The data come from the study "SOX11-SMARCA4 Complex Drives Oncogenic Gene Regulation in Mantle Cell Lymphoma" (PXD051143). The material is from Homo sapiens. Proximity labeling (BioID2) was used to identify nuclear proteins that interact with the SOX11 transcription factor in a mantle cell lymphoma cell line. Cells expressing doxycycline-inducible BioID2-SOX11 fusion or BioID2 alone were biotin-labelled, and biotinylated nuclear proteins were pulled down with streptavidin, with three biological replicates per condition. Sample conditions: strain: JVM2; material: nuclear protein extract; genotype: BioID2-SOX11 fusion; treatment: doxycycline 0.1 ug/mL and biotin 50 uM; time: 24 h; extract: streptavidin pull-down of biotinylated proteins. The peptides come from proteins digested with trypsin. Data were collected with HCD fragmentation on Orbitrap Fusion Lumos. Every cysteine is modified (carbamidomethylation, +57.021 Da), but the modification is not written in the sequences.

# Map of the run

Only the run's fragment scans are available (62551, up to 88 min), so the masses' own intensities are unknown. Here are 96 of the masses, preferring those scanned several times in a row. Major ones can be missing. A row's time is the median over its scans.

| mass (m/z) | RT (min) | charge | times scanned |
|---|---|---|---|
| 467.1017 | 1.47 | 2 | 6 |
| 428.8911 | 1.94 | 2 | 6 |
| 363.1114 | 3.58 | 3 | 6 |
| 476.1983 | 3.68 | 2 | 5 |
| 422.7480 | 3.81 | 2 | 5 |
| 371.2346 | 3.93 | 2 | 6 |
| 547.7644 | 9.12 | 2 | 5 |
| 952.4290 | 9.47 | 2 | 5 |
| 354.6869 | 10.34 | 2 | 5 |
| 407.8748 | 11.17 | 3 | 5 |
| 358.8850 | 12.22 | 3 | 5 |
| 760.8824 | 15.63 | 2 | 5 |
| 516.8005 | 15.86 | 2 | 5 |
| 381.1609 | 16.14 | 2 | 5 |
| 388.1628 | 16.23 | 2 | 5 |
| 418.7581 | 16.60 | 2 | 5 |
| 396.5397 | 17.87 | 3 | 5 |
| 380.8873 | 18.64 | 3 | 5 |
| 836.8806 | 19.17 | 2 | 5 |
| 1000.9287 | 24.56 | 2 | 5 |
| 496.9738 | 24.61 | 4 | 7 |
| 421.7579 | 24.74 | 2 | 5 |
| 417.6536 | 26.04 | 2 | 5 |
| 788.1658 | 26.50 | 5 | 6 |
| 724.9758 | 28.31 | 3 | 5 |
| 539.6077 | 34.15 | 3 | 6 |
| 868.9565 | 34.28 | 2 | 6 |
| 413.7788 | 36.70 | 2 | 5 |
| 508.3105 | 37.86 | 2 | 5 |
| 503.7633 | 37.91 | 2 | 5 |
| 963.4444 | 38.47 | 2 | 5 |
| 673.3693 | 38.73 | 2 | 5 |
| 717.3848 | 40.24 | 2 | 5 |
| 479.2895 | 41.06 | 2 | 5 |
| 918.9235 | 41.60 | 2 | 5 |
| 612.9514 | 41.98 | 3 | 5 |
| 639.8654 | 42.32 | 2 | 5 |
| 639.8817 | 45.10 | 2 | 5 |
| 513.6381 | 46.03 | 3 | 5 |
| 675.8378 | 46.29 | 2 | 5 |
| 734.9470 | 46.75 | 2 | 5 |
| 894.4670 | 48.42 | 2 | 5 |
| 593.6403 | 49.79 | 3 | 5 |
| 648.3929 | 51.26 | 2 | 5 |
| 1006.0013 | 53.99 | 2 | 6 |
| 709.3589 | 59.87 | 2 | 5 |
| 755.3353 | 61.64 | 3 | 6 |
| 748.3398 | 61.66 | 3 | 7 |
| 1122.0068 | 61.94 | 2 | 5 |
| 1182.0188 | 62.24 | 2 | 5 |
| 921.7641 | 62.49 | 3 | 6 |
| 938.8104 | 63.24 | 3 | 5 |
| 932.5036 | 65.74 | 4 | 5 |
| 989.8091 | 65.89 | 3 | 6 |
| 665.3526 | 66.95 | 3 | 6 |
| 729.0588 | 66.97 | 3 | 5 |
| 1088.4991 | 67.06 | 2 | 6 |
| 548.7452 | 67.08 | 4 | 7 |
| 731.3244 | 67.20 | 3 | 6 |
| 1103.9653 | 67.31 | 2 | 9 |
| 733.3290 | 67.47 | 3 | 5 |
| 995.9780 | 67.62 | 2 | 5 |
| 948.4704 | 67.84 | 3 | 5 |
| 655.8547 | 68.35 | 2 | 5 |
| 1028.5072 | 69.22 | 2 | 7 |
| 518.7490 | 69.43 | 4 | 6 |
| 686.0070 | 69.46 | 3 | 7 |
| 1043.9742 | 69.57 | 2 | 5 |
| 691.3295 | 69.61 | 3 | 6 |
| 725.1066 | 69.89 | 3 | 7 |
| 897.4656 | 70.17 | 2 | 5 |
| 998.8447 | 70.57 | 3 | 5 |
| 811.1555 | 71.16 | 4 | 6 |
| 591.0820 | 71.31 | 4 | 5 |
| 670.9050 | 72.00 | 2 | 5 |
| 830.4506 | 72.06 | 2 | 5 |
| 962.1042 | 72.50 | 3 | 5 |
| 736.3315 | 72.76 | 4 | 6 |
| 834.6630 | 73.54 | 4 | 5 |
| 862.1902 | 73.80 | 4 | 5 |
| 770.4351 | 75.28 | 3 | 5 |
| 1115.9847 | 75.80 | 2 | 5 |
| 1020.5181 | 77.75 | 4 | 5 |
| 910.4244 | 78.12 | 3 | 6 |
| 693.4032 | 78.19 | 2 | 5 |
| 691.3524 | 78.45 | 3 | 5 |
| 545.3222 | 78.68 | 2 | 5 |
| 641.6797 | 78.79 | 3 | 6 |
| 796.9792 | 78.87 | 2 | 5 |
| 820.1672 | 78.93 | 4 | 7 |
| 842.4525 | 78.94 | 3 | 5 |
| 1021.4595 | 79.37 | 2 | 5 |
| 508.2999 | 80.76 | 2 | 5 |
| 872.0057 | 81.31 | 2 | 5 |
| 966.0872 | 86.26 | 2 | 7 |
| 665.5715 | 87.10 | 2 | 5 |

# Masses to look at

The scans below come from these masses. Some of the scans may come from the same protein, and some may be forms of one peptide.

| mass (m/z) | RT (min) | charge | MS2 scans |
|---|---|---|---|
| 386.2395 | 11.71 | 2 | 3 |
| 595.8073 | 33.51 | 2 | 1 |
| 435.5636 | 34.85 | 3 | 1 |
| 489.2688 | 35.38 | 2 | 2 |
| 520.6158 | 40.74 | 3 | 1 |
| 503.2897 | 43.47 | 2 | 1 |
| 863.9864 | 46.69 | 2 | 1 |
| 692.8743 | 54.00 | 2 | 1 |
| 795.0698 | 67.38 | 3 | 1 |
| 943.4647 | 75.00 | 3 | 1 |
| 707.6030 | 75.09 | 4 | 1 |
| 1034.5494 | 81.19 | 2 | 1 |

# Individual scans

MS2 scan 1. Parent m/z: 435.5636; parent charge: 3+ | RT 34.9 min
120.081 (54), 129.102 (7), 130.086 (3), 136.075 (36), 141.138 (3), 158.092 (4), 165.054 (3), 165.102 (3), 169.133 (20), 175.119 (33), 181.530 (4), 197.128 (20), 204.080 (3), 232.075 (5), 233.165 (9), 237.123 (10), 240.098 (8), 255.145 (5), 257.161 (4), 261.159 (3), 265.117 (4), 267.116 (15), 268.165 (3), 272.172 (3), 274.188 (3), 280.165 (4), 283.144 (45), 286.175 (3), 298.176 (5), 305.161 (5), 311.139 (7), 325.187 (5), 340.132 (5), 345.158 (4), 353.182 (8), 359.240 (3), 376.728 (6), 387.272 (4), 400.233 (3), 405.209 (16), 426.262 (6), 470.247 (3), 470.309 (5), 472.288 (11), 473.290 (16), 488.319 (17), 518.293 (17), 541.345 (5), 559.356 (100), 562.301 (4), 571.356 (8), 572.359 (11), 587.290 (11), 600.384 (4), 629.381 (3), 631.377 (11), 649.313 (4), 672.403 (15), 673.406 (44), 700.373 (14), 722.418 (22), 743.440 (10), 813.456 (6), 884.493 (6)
Plausible peptides:
#1 IFCAILSTHSR, high, 98%
Protein: E1A-binding protein p400 (EP400, Q96L91)
Matched peaks: 120.081 [imm F] | 158.092 [y(1)-NH3] | 175.119 [y(1)] | 233.165 [a(2)] | 261.159 [b(2)] | 587.290 [y(5)] | 700.373 [y(6)] | 813.456 [y(7)] | 884.493 [y(8)]
Likely interfering peptide: FYATLVR, 2+, precursor 435.25. Ions: 274.188 [y(2)] | 311.139 [b(2)] | 387.272 [y(3)] | 488.319 [y(4)] | 559.356 [y(5)] | 722.418 [y(6)]

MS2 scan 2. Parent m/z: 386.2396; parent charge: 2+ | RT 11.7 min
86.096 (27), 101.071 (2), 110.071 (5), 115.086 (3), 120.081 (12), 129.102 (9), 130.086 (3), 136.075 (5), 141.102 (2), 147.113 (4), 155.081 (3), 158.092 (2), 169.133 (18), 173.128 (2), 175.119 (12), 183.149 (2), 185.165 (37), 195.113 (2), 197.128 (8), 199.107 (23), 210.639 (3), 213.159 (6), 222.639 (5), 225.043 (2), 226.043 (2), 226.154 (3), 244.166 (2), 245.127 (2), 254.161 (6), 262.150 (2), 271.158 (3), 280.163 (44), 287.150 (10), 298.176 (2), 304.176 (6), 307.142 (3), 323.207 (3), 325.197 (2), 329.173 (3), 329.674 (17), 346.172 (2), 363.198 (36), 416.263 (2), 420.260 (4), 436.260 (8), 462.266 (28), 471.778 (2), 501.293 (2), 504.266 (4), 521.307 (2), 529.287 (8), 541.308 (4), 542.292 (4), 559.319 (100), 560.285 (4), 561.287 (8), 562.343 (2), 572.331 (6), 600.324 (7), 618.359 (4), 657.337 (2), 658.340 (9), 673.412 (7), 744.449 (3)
Plausible peptides:
#1 VIPVTSR, high, 99%
Protein: DNA-directed RNA polymerase II subunit RPB3 (POLR2C, P19387)
Matched peaks: 86.096 [imm L/I] | 158.092 [y(1)-NH3] | 169.133 [int PV-CO] | 175.119 [y(1)] | 185.165 [a(2)] | 197.128 [int PV] | 213.159 [b(2)] | 245.127 [y(2)-NH3] | 262.150 [y(2)] | 271.158 [y(5)-H2O++] | 280.163 [y(5)++] | 298.176 [int PVT] | 346.172 [y(3)-NH3] | 363.198 [y(3)] | 462.266 [y(4)] | 541.308 [y(5)-H2O] | 542.292 [y(5)-NH3] | 559.319 [y(5)]

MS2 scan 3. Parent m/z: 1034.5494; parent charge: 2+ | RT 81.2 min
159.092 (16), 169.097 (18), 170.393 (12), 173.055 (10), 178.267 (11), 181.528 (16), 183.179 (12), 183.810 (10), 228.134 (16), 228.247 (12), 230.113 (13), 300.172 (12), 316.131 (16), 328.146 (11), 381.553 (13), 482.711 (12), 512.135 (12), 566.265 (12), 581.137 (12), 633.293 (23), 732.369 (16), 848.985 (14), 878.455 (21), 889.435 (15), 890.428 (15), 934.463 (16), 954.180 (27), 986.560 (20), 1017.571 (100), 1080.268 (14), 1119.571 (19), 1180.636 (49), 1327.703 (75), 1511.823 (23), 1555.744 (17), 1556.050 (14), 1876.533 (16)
Plausible peptides:
#1 LQAPM[Oxidation]ALFYPATFGIVGQK, fairly high, 90%
Protein: Actin-related protein 8 (ACTR8, Q9H981)
Matched peaks: 316.131 [int APM[Oxidation]] | 878.455 [y(16)++] | 1017.571 [y(10)] | 1180.636 [y(11)] | 1327.703 [y(12)] | 1511.823 [y(14)]

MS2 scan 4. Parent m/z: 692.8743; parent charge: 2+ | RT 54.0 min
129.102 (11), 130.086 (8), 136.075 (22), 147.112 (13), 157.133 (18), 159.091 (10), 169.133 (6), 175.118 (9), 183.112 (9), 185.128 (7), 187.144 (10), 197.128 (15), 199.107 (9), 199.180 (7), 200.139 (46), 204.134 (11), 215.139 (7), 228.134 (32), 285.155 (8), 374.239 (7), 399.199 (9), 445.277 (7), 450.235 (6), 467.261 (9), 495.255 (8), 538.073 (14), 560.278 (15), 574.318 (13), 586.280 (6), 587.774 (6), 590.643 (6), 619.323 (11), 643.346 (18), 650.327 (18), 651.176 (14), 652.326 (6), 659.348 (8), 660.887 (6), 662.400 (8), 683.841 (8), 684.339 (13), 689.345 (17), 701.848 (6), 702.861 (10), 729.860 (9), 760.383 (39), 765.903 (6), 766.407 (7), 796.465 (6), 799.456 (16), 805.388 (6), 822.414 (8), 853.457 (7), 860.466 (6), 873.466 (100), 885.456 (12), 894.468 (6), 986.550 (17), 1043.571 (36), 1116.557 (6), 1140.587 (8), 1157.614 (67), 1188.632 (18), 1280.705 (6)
Plausible peptides:
#1 NLNGILADEAGLGK, high, 99%
Protein: E1A-binding protein p400 (EP400, Q96L91)
Matched peaks: 129.102 [y(1)-H2O] | 130.086 [y(1)-NH3] | 147.112 [y(1)] | 157.133 [int LA-CO] | 185.128 [int LA] | 200.139 [a(2)] | 204.134 [y(2)] | 228.134 [b(2)] | 285.155 [int LNG] | 374.239 [y(4)] | 399.199 [b(4)] | 445.277 [y(5)] | 495.255 [b(5)-NH3] | 574.318 [y(6)] | 689.345 [y(7)] | 760.383 [y(8)] | 873.466 [y(9)] | 986.550 [y(10)] | 1043.571 [y(11)] | 1140.587 [y(12)-NH3] | 1157.614 [y(12)]

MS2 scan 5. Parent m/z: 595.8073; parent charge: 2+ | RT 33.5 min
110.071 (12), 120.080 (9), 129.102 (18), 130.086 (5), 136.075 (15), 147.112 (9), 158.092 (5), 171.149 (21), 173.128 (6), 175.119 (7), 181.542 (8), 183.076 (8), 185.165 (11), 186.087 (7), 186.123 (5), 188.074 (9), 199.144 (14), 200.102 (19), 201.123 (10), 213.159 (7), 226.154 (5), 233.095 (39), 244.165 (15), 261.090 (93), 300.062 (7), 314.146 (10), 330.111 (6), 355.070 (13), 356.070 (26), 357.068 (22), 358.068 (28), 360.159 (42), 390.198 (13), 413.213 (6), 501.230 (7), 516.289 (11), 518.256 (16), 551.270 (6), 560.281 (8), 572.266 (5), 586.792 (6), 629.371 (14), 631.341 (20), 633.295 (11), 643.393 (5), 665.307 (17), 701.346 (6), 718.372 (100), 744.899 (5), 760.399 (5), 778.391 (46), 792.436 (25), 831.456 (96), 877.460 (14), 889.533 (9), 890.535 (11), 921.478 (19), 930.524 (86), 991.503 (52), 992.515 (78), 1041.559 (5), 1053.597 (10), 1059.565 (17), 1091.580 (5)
Plausible peptides:
#1 MEVISLQNEK, high, 99%
Protein: DNA repair protein RAD50 (RAD50, Q92878)
Matched peaks: 129.102 [y(1)-H2O] | 130.086 [y(1)-NH3] | 147.112 [y(1)] | 173.128 [int IS-CO] | 185.165 [int VI-CO] | 201.123 [int IS] | 213.159 [int VI] | 233.095 [a(2)] | 261.090 [b(2)] | 360.159 [b(3)] | 390.198 [y(3)] | 501.230 [y(4)-NH3] | 518.256 [y(4)] | 631.341 [y(5)] | 701.346 [y(6)-NH3] | 718.372 [y(6)] | 831.456 [y(7)] | 930.524 [y(8)] | 1041.559 [y(9)-H2O] | 1059.565 [y(9)]

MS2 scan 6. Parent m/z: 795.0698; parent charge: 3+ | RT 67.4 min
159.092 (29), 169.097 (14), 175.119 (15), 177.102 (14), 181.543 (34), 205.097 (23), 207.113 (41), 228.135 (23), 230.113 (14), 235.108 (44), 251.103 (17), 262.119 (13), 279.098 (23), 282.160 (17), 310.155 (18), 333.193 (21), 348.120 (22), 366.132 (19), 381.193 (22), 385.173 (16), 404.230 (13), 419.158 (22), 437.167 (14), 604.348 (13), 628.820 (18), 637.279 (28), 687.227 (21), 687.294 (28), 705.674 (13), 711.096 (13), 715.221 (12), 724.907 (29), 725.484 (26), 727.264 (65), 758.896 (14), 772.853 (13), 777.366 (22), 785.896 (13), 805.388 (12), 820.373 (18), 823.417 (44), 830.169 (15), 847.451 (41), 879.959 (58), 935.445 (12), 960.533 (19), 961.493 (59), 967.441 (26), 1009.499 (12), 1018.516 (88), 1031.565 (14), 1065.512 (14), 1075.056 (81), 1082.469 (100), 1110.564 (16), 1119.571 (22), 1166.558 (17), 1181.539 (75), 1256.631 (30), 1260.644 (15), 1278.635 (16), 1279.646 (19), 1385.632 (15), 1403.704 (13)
Plausible peptides:
#1 YALNYLELFHTSIEQEKER, high, 99%
Protein: E1A-binding protein p400 (EP400, Q96L91)
Matched peaks: 175.119 [y(1)] | 207.113 [a(2)] | 235.108 [b(2)] | 628.820 [y(10)++] | 758.896 [y(12)++] | 823.417 [y(13)++] | 879.959 [y(14)++] | 961.493 [y(15)++] | 1009.499 [y(16)-H2O++] | 1018.516 [y(8)] | 1075.056 [y(17)++] | 1110.564 [y(18)++] | 1119.571 [y(9)] | 1256.631 [y(10)] | 1403.704 [y(11)]

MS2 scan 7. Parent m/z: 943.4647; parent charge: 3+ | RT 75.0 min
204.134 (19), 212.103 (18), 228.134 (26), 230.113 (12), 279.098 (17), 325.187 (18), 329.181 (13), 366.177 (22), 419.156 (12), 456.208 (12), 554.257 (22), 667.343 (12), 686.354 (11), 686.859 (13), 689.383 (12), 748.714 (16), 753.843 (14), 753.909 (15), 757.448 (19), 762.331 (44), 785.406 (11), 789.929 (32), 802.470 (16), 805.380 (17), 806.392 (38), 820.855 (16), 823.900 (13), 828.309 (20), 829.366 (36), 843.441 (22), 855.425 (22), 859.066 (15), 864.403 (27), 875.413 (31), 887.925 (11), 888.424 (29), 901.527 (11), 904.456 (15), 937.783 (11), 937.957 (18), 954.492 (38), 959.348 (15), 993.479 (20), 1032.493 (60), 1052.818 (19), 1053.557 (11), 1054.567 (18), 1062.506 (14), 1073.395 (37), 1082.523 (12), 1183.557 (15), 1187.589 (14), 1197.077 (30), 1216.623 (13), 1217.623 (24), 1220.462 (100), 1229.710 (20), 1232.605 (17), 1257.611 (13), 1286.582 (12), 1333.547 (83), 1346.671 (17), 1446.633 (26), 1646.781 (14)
Plausible peptides:
#1 VEHINLHPELDGQ[Deamidated]EYVVEFDFLGK, low, 40%
#2 VEHINLHPELDGQEYVVEFDFLGK as its M+1 isotope, very low, 25%
Either deamidation, or the instrument picked a heavier isotope.
Protein: DNA topoisomerase 1 (TOP1, P11387), if the peptide is right
Matched peaks under the best match: 204.134 [y(2)] | 366.177 [b(3)] | 843.441 [b(7)] | 855.425 [y(7)] | 888.424 [b(15)++] | 937.783 [prec-NH3+++] | 937.957 [b(16)++] | 954.492 [y(8)] | 993.479 [y(17)++] | 1053.557 [y(9)] | 1216.623 [y(10)] | 1646.781 [y(14)]

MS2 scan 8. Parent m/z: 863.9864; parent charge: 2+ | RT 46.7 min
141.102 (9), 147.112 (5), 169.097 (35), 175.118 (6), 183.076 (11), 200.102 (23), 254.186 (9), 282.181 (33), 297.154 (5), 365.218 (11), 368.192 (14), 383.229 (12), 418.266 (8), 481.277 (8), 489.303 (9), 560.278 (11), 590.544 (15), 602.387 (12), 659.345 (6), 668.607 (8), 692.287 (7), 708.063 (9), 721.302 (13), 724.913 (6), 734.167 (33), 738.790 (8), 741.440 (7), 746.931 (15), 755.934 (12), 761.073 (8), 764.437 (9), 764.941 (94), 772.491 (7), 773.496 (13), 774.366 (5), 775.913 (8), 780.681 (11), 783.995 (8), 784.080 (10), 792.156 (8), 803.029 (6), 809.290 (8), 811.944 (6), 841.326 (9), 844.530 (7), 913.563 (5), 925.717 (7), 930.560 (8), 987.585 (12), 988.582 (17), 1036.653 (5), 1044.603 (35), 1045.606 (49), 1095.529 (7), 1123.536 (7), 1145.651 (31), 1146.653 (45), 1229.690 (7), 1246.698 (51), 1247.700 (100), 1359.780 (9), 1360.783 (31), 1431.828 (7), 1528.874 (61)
Plausible peptides:
#1 AQPAITTGGSAAVLAGTIK, high, 99%
Protein: E1A-binding protein p400 (EP400, Q96L91)
Matched peaks: 147.112 [y(1)] | 183.076 [b(2)-NH3] | 200.102 [b(2)] | 282.181 [int PAI] | 297.154 [b(3)] | 368.192 [b(4)] | 383.229 [int PAIT] | 418.266 [y(4)] | 481.277 [b(5)] | 489.303 [y(5)] | 602.387 [y(6)] | 764.437 [y(17)++] | 772.491 [y(8)] | 930.560 [y(10)] | 987.585 [y(11)] | 1044.603 [y(12)] | 1145.651 [y(13)] | 1246.698 [y(14)] | 1359.780 [y(15)]

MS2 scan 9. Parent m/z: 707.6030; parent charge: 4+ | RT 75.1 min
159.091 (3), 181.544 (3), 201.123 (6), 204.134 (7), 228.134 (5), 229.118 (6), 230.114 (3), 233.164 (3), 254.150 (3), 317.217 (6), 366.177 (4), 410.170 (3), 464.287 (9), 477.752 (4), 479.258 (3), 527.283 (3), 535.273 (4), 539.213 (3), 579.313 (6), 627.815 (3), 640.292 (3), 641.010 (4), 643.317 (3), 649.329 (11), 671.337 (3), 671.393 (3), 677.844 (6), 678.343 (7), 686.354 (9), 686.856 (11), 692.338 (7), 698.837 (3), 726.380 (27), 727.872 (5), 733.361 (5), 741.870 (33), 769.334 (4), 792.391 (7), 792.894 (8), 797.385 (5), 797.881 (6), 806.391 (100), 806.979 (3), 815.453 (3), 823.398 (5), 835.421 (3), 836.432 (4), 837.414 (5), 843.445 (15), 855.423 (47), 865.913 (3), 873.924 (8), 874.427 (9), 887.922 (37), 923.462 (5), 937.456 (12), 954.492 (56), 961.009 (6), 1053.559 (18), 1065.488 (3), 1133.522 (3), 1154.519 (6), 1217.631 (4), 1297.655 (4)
Plausible peptides:
#1 VEHINLHPELDGQEYVVEFDFLGK, high, 99%
Protein: DNA topoisomerase 1 (TOP1, P11387)
Matched peaks: 201.123 [a(2)] | 204.134 [y(2)] | 228.134 [int IN] | 229.118 [b(2)] | 317.217 [y(3)] | 366.177 [b(3)] | 410.170 [int FDF] | 464.287 [y(4)] | 477.752 [y(8)++] | 479.258 [b(4)] | 527.283 [y(9)++] | 535.273 [b(9)++] | 539.213 [int EFDF] | 579.313 [y(5)] | 640.292 [int PELDGQ] | 649.329 [b(11)++] | 677.844 [b(12)++] | 678.343 [b(12)++ M+1] | 726.380 [y(6)] | 733.361 [b(13)-NH3++] | 741.870 [b(13)++] | 797.385 [b(14)-H2O++] | 797.881 [b(14)-NH3++] | 806.391 [b(14)++] | 815.453 [a(7)] | 837.414 [y(7)-H2O] | 843.445 [b(7)] | 855.423 [y(7)] | 887.922 [b(15)++] | 937.456 [b(16)++] | 954.492 [y(8)] | 1053.559 [y(9)] | 1297.655 [b(11)]

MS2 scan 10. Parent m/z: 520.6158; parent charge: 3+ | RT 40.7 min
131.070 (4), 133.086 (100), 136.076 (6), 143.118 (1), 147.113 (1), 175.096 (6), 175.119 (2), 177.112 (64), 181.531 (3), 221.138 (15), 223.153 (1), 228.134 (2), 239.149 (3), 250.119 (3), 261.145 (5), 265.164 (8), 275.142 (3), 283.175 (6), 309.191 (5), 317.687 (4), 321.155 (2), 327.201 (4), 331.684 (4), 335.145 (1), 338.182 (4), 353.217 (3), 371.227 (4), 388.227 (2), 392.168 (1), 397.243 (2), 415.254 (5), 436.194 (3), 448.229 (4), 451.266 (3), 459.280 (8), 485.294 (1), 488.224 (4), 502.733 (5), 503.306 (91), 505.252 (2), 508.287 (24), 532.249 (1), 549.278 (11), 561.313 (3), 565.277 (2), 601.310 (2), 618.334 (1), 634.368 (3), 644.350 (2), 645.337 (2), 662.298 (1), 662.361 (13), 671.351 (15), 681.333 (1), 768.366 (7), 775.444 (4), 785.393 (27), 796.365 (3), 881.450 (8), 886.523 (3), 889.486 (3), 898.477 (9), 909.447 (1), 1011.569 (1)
Plausible peptides: not identified

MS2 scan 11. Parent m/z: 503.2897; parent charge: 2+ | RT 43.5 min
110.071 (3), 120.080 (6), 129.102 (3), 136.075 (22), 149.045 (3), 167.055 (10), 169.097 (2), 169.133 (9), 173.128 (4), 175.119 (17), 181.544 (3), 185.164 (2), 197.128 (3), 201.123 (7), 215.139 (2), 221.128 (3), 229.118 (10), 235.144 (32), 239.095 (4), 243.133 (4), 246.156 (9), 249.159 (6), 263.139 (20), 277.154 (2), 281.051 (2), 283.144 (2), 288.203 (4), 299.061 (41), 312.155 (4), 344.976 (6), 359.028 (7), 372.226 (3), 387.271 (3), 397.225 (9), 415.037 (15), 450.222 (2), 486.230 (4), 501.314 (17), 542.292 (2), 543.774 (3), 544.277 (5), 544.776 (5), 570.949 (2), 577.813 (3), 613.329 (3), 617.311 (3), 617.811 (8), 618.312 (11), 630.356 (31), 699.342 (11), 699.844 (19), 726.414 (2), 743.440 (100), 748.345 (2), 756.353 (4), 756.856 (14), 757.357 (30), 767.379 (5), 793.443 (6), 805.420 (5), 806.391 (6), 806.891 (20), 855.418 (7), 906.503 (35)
Plausible peptides:
#1 VYVQDILR, fairly high, 85%
Protein: Nitric oxide synthase, inducible (NOS2, P35228)
Matched peaks: 136.075 [imm Y] | 175.119 [y(1)] | 235.144 [a(2)] | 263.139 [b(2)] | 288.203 [y(2)] | 372.226 [y(6)++] | 726.414 [y(6)-NH3] | 743.440 [y(6)] | 906.503 [y(7)]

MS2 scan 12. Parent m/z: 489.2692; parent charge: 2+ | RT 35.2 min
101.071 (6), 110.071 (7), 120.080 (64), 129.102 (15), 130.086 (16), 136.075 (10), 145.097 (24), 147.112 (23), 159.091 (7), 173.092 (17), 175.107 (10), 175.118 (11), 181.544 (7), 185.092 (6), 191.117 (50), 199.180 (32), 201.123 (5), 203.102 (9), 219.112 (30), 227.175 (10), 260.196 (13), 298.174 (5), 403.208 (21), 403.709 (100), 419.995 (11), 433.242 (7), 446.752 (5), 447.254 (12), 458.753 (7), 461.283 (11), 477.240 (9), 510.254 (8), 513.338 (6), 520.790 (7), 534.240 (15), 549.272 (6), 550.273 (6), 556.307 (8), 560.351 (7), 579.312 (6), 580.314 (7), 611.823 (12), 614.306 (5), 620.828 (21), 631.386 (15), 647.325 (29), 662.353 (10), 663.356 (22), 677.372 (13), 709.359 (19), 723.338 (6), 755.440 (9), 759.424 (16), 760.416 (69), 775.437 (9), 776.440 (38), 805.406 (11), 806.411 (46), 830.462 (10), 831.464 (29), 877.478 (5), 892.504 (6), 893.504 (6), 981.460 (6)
Plausible peptides:
#1 TTIIECLK, fairly high, 90%
Protein: DNA repair protein RAD50 (RAD50, Q92878)
Matched peaks: 129.102 [y(1)-H2O] | 130.086 [y(1)-NH3] | 147.112 [y(1)] | 175.107 [a(2)] | 185.092 [b(2)-H2O] | 203.102 [b(2)] | 260.196 [y(2)] | 298.174 [b(3)-H2O] | 549.272 [y(4)] | 662.353 [y(5)] | 775.437 [y(6)]

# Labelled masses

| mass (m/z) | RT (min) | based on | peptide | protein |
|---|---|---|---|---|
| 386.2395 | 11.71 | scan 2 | VIPVTSR | POLR2C |
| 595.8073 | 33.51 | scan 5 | MEVISLQNEK | RAD50 |
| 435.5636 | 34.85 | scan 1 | IFCAILSTHSR | EP400 |
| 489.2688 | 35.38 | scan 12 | TTIIECLK | RAD50 |
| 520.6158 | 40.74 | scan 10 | unlabelled | - |
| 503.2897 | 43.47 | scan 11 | VYVQDILR | NOS2 |
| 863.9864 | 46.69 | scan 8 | AQPAITTGGSAAVLAGTIK | EP400 |
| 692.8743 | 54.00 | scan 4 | NLNGILADEAGLGK | EP400 |
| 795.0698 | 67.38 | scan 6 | YALNYLELFHTSIEQEKER | EP400 |
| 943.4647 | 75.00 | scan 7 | VEHINLHPELDGQ[Deamidated]EYVVEFDFLGK (only a guess) | TOP1, if the peptide is right |
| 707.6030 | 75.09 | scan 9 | VEHINLHPELDGQEYVVEFDFLGK | TOP1 |
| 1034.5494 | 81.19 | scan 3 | LQAPM[Oxidation]ALFYPATFGIVGQK | ACTR8 |

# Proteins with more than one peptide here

- Scans 1, 4, 6 and 8: 4 peptides of E1A-binding protein p400 (EP400, Q96L91). These scans cover residues 1109-1122, 1966-1976, 2165-2183 and 2599-2617 of its 3159 residues.
- Scans 5 and 12: 2 peptides of DNA repair protein RAD50 (RAD50, Q92878). These scans cover residues 43-50 and 502-511 of its 1312 residues.